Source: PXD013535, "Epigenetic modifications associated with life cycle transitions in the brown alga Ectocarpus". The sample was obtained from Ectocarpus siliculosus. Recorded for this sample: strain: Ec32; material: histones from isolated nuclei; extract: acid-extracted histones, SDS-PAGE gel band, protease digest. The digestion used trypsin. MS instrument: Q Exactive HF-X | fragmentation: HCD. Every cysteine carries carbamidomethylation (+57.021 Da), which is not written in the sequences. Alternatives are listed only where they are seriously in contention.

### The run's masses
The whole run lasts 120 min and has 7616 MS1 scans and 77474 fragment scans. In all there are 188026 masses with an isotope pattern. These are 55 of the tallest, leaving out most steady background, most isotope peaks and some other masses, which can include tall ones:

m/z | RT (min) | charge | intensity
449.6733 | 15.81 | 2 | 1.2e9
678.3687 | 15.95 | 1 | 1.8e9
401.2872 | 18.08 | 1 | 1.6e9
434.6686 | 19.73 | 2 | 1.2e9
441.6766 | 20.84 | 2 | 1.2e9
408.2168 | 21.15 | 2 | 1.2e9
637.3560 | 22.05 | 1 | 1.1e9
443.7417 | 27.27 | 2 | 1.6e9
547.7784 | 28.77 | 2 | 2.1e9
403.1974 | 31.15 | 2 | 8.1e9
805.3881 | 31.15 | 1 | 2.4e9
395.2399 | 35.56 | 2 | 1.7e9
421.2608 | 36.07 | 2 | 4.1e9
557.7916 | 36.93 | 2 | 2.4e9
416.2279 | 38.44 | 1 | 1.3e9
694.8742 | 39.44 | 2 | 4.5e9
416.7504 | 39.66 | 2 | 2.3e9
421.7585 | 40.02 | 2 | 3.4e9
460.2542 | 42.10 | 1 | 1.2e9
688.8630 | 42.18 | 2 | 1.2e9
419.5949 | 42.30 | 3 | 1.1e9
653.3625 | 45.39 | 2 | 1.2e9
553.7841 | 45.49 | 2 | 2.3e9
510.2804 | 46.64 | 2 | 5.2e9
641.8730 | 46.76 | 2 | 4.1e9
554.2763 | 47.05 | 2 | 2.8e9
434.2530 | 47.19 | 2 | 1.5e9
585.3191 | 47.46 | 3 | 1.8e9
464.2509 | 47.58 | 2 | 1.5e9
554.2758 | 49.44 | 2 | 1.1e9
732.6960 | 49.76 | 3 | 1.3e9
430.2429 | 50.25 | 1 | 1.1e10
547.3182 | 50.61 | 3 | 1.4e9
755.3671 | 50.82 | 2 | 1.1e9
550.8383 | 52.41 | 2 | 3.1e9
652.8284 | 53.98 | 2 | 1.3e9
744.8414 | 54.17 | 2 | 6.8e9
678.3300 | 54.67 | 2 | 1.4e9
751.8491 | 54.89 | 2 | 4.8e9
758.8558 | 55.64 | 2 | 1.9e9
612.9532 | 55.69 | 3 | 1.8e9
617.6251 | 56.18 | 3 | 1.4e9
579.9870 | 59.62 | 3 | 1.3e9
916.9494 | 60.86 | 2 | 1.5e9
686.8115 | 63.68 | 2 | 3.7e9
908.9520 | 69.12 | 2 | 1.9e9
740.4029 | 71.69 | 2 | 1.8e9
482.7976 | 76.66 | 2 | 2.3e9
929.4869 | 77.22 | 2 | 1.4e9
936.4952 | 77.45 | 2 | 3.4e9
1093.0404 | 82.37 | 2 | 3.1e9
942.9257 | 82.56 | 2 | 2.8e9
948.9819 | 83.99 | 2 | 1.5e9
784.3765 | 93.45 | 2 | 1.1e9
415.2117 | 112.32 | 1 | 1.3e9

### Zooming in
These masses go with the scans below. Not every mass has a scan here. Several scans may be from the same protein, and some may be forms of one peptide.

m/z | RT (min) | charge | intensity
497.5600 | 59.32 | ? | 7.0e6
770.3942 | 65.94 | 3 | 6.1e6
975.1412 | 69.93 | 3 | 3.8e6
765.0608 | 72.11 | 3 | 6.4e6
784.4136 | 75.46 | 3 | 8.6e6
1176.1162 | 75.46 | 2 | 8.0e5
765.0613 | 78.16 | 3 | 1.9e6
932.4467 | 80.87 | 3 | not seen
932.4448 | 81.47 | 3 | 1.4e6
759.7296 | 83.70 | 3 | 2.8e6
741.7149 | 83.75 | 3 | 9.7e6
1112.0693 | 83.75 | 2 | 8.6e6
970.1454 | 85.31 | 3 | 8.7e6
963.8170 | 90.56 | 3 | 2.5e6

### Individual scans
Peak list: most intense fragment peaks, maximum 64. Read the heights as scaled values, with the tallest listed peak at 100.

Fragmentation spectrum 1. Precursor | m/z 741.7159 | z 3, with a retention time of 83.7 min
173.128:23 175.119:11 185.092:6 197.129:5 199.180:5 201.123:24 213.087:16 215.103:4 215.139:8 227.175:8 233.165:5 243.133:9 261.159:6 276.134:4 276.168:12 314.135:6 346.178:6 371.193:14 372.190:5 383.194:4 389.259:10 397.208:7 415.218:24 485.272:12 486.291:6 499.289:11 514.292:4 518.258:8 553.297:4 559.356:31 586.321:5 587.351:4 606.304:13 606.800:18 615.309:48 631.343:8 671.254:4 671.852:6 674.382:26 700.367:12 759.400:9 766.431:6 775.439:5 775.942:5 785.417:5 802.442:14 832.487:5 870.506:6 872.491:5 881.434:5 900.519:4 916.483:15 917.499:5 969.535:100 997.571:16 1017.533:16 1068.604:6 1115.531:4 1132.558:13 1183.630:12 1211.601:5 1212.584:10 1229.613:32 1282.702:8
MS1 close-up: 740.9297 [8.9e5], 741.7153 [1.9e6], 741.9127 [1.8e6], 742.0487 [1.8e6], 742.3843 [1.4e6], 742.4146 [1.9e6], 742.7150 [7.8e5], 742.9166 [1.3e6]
Peptide: LEQFLYSLPDTNQDGLITR [0.99]
Fragment matches:
175.119 → y1+
276.168 → y2+
559.356 → y5+
674.382 → y6+
802.442 → y7+
916.483 → y8+
1017.533 → y9+
1132.558 → y10+
1229.613 → y11+
615.309 → y11++
671.852 → y12++
243.133 → b2+
371.193 → b3+
518.258 → b4+
631.343 → b5+
881.434 → b7+
785.417 → y7-NH3+
1115.531 → y10-NH3+
1211.601 → y11-H2O+
1212.584 → y11-NH3+
606.304 → y11-H2O++
606.800 → y11-NH3++
215.139 → a2+
173.128 → int SL-CO
185.092 → int PD-CO
199.180 → int LI-CO
201.123 → int SL
213.087 → int PD
227.175 → int LI
233.165 → int FL-CO
261.159 → int FL
276.134 → int QF
314.135 → int PDT

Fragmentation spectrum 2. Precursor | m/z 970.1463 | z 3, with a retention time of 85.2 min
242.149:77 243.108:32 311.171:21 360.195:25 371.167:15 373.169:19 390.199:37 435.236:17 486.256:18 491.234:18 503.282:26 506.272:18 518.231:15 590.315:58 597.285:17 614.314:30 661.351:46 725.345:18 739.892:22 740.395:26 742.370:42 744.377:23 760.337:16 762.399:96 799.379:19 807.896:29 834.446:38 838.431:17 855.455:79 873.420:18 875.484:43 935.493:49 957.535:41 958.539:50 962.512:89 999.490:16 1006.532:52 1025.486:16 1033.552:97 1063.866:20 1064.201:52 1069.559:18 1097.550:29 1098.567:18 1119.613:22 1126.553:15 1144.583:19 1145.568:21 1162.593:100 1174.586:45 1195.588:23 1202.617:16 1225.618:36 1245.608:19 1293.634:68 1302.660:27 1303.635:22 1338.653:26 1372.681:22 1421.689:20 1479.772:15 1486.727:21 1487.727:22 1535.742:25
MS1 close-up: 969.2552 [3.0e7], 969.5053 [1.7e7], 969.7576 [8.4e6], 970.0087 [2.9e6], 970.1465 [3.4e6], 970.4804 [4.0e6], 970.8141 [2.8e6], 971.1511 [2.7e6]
Peptide: KEDLQQINQQFNQMEASLTASLNEK selected as M+1 [0.99]
Fragment matches:
390.199 → y3+
503.282 → y4+
590.315 → y5+
661.351 → y6+
762.399 → y7+
875.484 → y8+
962.512 → y9+
1033.552 → y10+
1162.593 → y11+
1293.634 → y12+
1421.689 → y13+
1535.742 → y14+
373.169 → b3+
486.256 → b4+
614.314 → b5+
742.370 → b6+
855.455 → b7+
1097.550 → b9+
1225.618 → b10+
1372.681 → b11+
1486.727 → b12+
807.896 → b13++
873.420 → b14++
1144.583 → y11-H2O+
1145.568 → y11-NH3+
597.285 → b5-NH3+
725.345 → b6-NH3+
838.431 → b7-NH3+
799.379 → b13-NH3++
1069.559 → a9+
242.149 → int LQ
243.108 → int NQ
371.167 → int NQQ
1487.727 → b12+ isotope

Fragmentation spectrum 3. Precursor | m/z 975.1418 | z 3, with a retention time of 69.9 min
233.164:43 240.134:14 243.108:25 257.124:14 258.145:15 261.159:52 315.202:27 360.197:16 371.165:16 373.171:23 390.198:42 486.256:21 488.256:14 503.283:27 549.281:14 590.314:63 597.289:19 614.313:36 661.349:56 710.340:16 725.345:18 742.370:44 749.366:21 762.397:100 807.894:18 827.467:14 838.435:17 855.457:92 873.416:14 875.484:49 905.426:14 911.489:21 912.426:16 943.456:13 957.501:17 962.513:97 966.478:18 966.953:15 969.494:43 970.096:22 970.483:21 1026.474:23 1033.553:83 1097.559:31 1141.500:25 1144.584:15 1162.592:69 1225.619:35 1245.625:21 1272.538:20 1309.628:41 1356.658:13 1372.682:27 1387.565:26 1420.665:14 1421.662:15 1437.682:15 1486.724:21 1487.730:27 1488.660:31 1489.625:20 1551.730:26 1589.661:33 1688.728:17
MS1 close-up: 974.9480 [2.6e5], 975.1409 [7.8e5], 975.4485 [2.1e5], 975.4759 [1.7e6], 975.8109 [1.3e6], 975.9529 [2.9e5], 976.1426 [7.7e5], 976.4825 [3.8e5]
Peptide: KEDLQQINQQFNQM[Oxidation]EASLTASLNEK [0.99]
Fragment matches:
390.198 → y3+
503.283 → y4+
590.314 → y5+
661.349 → y6+
762.397 → y7+
875.484 → y8+
962.513 → y9+
1033.553 → y10+
1162.592 → y11+
1309.628 → y12+
1437.682 → y13+
1551.730 → y14+
258.145 → b2+
373.171 → b3+
486.256 → b4+
614.313 → b5+
742.370 → b6+
855.457 → b7+
969.494 → b8+
1097.559 → b9+
549.281 → b9++
1225.619 → b10+
1372.682 → b11+
1486.724 → b12+
807.894 → b13++
1144.584 → y11-H2O+
1245.625 → y12-CH4SO+
1420.665 → y13-NH3+
710.340 → y13-H2O++
1487.730 → y14-CH4SO+
905.426 → y16-NH3++
1026.474 → y18-NH3++
240.134 → b2-H2O+
597.289 → b5-NH3+
725.345 → b6-NH3+
838.435 → b7-NH3+
243.108 → int NQ
257.124 → int QQ
371.165 → int NQQ
1421.662 → y13-NH3+ isotope
Likely also present: FIVTTDMDNYNFQNAR, 2+, precursor 974.95. Ions: b2+ 261.159, y3+ 360.197, y4+ 488.256, y6+ 749.366, y7+ 912.426, y9+ 1141.500, y10+ 1272.538, y11+ 1387.565, y13+ 1589.661, y14+ 1688.728

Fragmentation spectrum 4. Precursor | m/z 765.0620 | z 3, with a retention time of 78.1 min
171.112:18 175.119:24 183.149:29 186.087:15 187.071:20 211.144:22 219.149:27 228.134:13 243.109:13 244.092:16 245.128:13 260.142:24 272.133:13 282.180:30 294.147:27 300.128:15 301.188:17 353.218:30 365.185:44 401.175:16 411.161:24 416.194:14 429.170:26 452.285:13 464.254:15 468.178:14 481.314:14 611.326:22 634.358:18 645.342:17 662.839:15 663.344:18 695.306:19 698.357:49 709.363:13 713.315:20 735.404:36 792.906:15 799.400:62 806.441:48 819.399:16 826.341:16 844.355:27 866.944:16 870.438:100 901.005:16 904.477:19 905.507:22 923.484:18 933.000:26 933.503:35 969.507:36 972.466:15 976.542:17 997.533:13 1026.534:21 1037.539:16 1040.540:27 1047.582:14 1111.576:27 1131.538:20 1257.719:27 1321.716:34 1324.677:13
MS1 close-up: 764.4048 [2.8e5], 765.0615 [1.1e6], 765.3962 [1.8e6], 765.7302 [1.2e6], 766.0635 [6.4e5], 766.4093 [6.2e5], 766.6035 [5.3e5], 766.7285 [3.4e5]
Peptide: AGGGGEGGGLMKPLAAVATSFVAM[Oxidation]K [0.99]
Fragment matches:
294.147 → y2+
365.185 → y3+
464.254 → y4+
611.326 → y5+
698.357 → y6+
799.400 → y7+
870.438 → y8+
969.507 → y9+
1040.540 → y10+
1111.576 → y11+
1321.716 → y13+
904.477 → y18++
933.000 → y19++
997.533 → y20++
186.087 → b3+
243.109 → b4+
300.128 → b5+
429.170 → b6+
713.315 → b10+
844.355 → b11+
972.466 → b12+
1324.677 → b16+
662.839 → b16++
301.188 → y3-CH4SO+
634.358 → y6-CH4SO+
735.404 → y7-CH4SO+
806.441 → y8-CH4SO+
905.507 → y9-CH4SO+
976.542 → y10-CH4SO+
1047.582 → y11-CH4SO+
1257.719 → y13-CH4SO+
901.005 → y19-CH4SO++
411.161 → b6-H2O+
468.178 → b7-H2O+
695.306 → b10-H2O+
826.341 → b11-H2O+
272.133 → a5+
401.175 → a6+
171.112 → int GL
183.149 → int PL-CO
187.071 → int GE
211.144 → int PL
228.134 → int GGL
244.092 → int GGE
260.142 → int MK
282.180 → int PLA
353.218 → int PLAA
452.285 → int PLAAV
663.344 → b16++ isotope
933.503 → y19++ isotope

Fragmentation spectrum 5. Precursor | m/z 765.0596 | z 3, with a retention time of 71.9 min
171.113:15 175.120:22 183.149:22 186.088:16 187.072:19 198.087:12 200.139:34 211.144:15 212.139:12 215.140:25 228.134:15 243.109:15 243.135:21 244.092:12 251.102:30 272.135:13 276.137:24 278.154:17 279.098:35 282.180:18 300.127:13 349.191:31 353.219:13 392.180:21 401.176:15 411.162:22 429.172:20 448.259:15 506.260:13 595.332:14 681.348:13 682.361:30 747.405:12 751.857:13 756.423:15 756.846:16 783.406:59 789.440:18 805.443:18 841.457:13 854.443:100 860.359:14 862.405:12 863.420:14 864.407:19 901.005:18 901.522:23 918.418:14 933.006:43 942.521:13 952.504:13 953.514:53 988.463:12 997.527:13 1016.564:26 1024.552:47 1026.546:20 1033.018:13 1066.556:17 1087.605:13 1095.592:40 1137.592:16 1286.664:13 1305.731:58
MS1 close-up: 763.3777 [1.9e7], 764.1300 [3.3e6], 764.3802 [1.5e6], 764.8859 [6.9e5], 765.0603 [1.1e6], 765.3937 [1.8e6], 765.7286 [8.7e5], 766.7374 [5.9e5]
The same precursor as scan 4, but 6 min earlier. A modification may sit on another residue here, which would move the fragments between the two sites. The peaks in common include scan 4's b3+, b4+, b6+, y19++ and y20++.
Peptide: AGGGGEGGGLM[Oxidation]KPLAAVATSFVAMK [0.99]
Fragment matches:
278.154 → y2+
349.191 → y3+
448.259 → y4+
595.332 → y5+
682.361 → y6+
783.406 → y7+
854.443 → y8+
953.514 → y9+
1024.552 → y10+
1095.592 → y11+
1305.731 → y13+
933.006 → y19++
997.527 → y20++
186.088 → b3+
243.109 → b4+
429.172 → b6+
860.359 → b11+
988.463 → b12+
901.005 → y19-CH4SO++
411.162 → b6-H2O+
401.176 → a6+
171.113 → int GL
183.149 → int PL-CO
187.072 → int GE
211.144 → int PL
228.134 → int GGL
244.092 → int GGE
276.137 → int M[Oxidation]K
282.180 → int PLA
353.219 → int PLAA

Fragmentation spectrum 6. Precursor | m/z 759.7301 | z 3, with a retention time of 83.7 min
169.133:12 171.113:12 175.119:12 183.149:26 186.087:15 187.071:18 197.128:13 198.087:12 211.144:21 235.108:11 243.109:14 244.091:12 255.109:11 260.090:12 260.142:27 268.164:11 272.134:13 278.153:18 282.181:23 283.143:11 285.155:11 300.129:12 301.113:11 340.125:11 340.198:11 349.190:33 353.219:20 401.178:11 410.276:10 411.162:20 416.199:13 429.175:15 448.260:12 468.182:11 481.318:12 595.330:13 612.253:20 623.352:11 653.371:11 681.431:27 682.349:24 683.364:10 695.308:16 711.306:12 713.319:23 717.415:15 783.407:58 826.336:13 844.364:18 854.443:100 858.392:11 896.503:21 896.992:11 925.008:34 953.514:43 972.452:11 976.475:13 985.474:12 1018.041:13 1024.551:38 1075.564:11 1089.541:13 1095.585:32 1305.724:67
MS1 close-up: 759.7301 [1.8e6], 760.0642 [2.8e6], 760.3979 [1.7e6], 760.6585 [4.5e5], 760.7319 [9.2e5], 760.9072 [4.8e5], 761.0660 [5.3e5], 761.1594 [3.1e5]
Relative to scan 5, the neutral mass is about 15.99 Da lighter. Shared peaks include scan 5's y4+, y5+, y7+, y8+, y9+, y10+, y11+ and y13+. Shifted by that mass, divided by the ion's charge: that scan's b11+ to 844.364, b12+ to 972.452, y19++ to 925.008.
Peptide: AGGGGEGGGLMKPLAAVATSFVAMK [0.99]
Fragment matches:
278.153 → y2+
349.190 → y3+
448.260 → y4+
595.330 → y5+
783.407 → y7+
854.443 → y8+
953.514 → y9+
1024.551 → y10+
1095.585 → y11+
1305.724 → y13+
653.371 → y13++
717.415 → y14++
896.503 → y18++
925.008 → y19++
1018.041 → y21++
186.087 → b3+
243.109 → b4+
300.129 → b5+
429.175 → b6+
713.319 → b10+
844.364 → b11+
972.452 → b12+
260.142 → y2-H2O+
411.162 → b6-H2O+
468.182 → b7-H2O+
695.308 → b10-H2O+
272.134 → a5+
401.178 → a6+
171.113 → int GL
183.149 → int PL-CO
187.071 → int GE
211.144 → int PL
235.108 → int SF
244.091 → int GGE
282.181 → int PLA
285.155 → int GGGL
301.113 → int GGGE
353.219 → int PLAA
410.276 → int KPLA

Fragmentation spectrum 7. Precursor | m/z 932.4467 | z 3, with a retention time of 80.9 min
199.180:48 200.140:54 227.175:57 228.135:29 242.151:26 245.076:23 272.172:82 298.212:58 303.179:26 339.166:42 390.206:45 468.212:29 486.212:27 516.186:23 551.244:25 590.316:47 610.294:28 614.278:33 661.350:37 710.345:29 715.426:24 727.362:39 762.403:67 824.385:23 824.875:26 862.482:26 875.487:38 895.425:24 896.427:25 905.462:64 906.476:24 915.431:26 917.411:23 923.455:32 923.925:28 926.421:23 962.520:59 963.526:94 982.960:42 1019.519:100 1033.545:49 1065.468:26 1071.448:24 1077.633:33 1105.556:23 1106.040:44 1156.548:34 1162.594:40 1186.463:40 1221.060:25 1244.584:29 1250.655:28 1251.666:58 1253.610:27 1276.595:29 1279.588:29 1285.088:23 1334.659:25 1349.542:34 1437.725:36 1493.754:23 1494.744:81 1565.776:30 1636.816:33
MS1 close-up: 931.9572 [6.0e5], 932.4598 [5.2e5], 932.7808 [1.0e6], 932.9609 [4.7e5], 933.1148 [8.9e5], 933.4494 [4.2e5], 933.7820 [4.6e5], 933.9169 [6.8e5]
Relative to scan 3, this peptide measures about 128.09 Da lighter. Shared peaks include scan 3's y5+, y6+, y7+, y8+, y9+, y10+ and y11+. Shifted by that mass: scan 3's b6+ to 614.278 (b5+ here), b7+ to 727.362 (b6+ here), b11+ to 1244.584 (b10+ here).
Peptide: EDLQQINQQFNQM[Oxidation]EASLTASLNEK [0.99]
Fragment matches:
590.316 → y5+
661.350 → y6+
762.403 → y7+
875.487 → y8+
962.520 → y9+
1033.545 → y10+
1162.594 → y11+
245.076 → b2+
486.212 → b4+
614.278 → b5+
727.362 → b6+
1244.584 → b10+
468.212 → b4-H2O+
710.345 → b6-NH3+
824.385 → b7-NH3+

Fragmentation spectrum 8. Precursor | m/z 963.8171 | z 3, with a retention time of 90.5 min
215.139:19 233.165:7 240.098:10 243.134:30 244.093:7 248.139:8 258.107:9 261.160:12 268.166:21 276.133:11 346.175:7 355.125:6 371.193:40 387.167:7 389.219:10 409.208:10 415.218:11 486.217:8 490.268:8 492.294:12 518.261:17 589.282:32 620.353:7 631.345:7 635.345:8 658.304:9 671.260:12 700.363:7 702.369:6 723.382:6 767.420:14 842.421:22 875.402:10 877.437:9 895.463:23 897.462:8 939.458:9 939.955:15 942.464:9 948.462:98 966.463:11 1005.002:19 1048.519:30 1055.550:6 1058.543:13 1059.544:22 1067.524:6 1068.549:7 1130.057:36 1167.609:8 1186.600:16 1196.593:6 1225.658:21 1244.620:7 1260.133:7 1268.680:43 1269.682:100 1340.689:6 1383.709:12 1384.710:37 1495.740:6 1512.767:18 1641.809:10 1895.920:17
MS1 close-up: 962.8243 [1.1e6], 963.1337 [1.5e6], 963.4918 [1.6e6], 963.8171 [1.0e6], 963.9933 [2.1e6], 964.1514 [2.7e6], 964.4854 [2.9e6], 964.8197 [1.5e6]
Relative to scan 1, the neutral mass is about 666.30 Da heavier. Recurring here: that scan's b2+, b3+, b4+ and b5+. Shifted by that mass, divided by the ion's charge: scan 1's y2+ to 942.464 (y7+ here), y5+ to 1225.658 (y10+ here), y6+ to 1340.689 (y11+ here), y11+ to 1895.920 (y16+ here), y11++ to 948.462 (y16++ here).
Peptide: LEQFLYSLPDTNQDGLITRFEFDK [0.99]
Fragment matches:
409.208 → y3+
942.464 → y7+
1055.550 → y8+
1225.658 → y10+
1340.689 → y11+
842.421 → y14++
1895.920 → y16+
948.462 → y16++
1005.002 → y17++
1048.519 → y18++
1130.057 → y19++
1186.600 → y20++
1260.133 → y21++
243.134 → b2+
371.193 → b3+
518.261 → b4+
631.345 → b5+
939.458 → y16-H2O++
939.955 → y16-NH3++
215.139 → a2+
490.268 → a4+
233.165 → int FL-CO
240.098 → int EQ-H2O
244.093 → int QD
248.139 → int QF-CO
258.107 → int EQ
261.160 → int FL
276.133 → int QF
389.219 → int QFL
671.260 → int PDTNQD

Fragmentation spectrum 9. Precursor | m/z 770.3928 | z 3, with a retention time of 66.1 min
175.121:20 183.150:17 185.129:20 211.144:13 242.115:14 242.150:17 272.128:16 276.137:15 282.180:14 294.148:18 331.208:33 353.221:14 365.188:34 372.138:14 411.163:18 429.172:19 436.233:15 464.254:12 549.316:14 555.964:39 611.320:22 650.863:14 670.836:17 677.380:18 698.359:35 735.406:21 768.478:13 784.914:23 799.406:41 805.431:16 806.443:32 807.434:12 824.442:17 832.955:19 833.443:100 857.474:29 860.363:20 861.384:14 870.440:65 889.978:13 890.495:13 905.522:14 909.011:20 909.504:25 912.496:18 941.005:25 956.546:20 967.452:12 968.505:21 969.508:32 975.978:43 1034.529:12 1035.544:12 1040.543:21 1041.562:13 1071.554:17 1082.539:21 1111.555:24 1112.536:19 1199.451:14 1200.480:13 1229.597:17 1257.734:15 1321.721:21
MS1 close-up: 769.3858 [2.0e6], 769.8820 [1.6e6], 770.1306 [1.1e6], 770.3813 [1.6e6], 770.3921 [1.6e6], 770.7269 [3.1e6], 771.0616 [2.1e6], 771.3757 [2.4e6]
Compared with scan 4, this peptide measures about 15.99 Da heavier. Shared peaks include that scan's y4+, y5+, y6+, y7+, y8+, y9+, y10+ and y13+. Moved by the same mass, divided by the ion's charge: scan 4's b11+ to 860.363, b16++ to 670.836, y19++ to 941.005.
Peptide: AGGGGEGGGLM[Oxidation]KPLAAVATSFVAM[Oxidation]K [0.99]
Fragment matches:
294.148 → y2+
365.188 → y3+
464.254 → y4+
611.320 → y5+
698.359 → y6+
799.406 → y7+
870.440 → y8+
969.508 → y9+
1040.543 → y10+
1321.721 → y13+
912.496 → y18++
941.005 → y19++
429.172 → b6+
860.363 → b11+
670.836 → b16++
276.137 → y2-H2O+
735.406 → y7-CH4SO+
806.443 → y8-CH4SO+
1082.539 → y23-NH3++
411.163 → b6-H2O+
242.150 → int AAV
282.180 → int PLA
353.221 → int PLAA

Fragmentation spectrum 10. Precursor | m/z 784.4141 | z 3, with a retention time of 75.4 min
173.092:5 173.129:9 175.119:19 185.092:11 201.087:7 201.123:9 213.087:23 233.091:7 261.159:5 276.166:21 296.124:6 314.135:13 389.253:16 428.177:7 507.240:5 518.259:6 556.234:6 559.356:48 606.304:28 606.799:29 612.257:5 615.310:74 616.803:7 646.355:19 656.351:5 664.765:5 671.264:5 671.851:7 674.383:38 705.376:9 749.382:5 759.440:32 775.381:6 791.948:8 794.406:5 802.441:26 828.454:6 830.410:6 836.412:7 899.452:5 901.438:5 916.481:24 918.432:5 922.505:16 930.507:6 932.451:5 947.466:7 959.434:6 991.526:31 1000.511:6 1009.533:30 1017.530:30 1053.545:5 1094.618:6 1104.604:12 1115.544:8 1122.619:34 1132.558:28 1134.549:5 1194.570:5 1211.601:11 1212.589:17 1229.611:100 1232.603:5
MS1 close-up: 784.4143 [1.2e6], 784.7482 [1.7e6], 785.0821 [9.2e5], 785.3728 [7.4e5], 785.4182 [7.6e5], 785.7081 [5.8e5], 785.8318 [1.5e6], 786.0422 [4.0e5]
Relative to scan 1, this peptide measures about 128.09 Da heavier. Recurring here: scan 1's y6+, y7+, y8+, y9+, y10+, y11+, y11++ and y12++. Shifted by that mass: that scan's b4+ to 646.355 (b5+ here), b5+ to 759.440 (b6+ here), b7+ to 1009.533 (b8+ here).
Peptide: KLEQFLYSLPDTNQDGLITR [0.99]
Fragment matches:
175.119 → y1+
276.166 → y2+
389.253 → y3+
559.356 → y5+
674.383 → y6+
802.441 → y7+
916.481 → y8+
1017.530 → y9+
1132.558 → y10+
1229.611 → y11+
615.310 → y11++
671.851 → y12++
646.355 → b5+
759.440 → b6+
922.505 → b7+
1009.533 → b8+
1122.619 → b9+
899.452 → y8-NH3+
1000.511 → y9-NH3+
1211.601 → y11-H2O+
1212.589 → y11-NH3+
606.304 → y11-H2O++
606.799 → y11-NH3++
991.526 → b8-H2O+
1104.604 → b9-H2O+
1094.618 → a9+
173.129 → int SL-CO
185.092 → int PD-CO
201.123 → int SL
213.087 → int PD
261.159 → int FL
296.124 → int PDT-H2O
314.135 → int PDT
428.177 → int PDTN
518.259 → int LEQF
556.234 → int PDTNQ
671.264 → int PDTNQD

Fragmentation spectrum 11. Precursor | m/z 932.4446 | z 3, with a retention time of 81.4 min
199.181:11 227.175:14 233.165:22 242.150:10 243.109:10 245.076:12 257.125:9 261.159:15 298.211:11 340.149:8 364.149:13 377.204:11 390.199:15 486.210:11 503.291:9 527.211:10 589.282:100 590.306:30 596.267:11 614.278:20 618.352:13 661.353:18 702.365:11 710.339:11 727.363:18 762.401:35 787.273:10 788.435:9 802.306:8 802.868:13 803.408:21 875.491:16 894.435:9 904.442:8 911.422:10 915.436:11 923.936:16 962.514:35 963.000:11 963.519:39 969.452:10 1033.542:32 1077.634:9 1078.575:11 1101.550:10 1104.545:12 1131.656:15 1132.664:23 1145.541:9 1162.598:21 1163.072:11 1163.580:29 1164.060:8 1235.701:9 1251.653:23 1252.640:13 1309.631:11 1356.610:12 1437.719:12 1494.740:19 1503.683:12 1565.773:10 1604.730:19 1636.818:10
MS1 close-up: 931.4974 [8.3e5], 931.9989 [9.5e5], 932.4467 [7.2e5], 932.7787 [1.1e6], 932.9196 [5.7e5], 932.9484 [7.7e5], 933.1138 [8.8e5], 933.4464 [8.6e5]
The same precursor as scan 7. Shared peaks include scan 7's b6+, y5+, y6+, y7+, y8+, y9+, y10+ and y11+.
Peptide: EDLQQINQQFNQM[Oxidation]EASLTASLNEK [0.99]
Fragment matches:
390.199 → y3+
503.291 → y4+
590.306 → y5+
661.353 → y6+
762.401 → y7+
875.491 → y8+
962.514 → y9+
1033.542 → y10+
1162.598 → y11+
1309.631 → y12+
245.076 → b2+
614.278 → b5+
727.363 → b6+
969.452 → b8+
340.149 → b3-H2O+
596.267 → b5-H2O+
710.339 → b6-NH3+
963.519 → y9+ isotope

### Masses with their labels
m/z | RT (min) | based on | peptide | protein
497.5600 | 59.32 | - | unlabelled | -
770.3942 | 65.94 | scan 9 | AGGGGEGGGLM[Oxidation]KPLAAVATSFVAM[Oxidation]K | EF-hand domain-containing protein (D8LQT7)
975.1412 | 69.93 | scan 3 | KEDLQQINQQFNQM[Oxidation]EASLTASLNEK | EF-hand domain-containing protein (D8LQT7)
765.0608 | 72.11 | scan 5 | AGGGGEGGGLM[Oxidation]KPLAAVATSFVAMK | EF-hand domain-containing protein (D8LQT7)
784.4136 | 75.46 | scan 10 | KLEQFLYSLPDTNQDGLITR | EF-hand domain-containing protein (D8LQT7)
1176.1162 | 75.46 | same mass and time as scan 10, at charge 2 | KLEQFLYSLPDTNQDGLITR | EF-hand domain-containing protein (D8LQT7)
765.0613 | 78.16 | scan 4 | AGGGGEGGGLMKPLAAVATSFVAM[Oxidation]K | EF-hand domain-containing protein (D8LQT7)
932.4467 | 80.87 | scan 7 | EDLQQINQQFNQM[Oxidation]EASLTASLNEK | EF-hand domain-containing protein (D8LQT7)
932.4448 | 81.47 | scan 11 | EDLQQINQQFNQM[Oxidation]EASLTASLNEK | EF-hand domain-containing protein (D8LQT7)
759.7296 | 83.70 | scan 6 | AGGGGEGGGLMKPLAAVATSFVAMK | EF-hand domain-containing protein (D8LQT7)
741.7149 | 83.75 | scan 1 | LEQFLYSLPDTNQDGLITR | EF-hand domain-containing protein (D8LQT7)
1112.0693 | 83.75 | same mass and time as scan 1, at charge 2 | LEQFLYSLPDTNQDGLITR | EF-hand domain-containing protein (D8LQT7)
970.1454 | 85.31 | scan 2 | KEDLQQINQQFNQMEASLTASLNEK selected as M+1 | EF-hand domain-containing protein (D8LQT7)
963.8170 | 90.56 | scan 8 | LEQFLYSLPDTNQDGLITRFEFDK | EF-hand domain-containing protein (D8LQT7)

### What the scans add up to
- Scans 1, 2, 3, 4, 5, 6, 7, 8, 9, 10 and 11: 6 peptides of EF-hand domain-containing protein (Esi_0060_0090, D8LQT7). These scans cover residues 78-102, 129-153 and 159-183 of its 231 residues.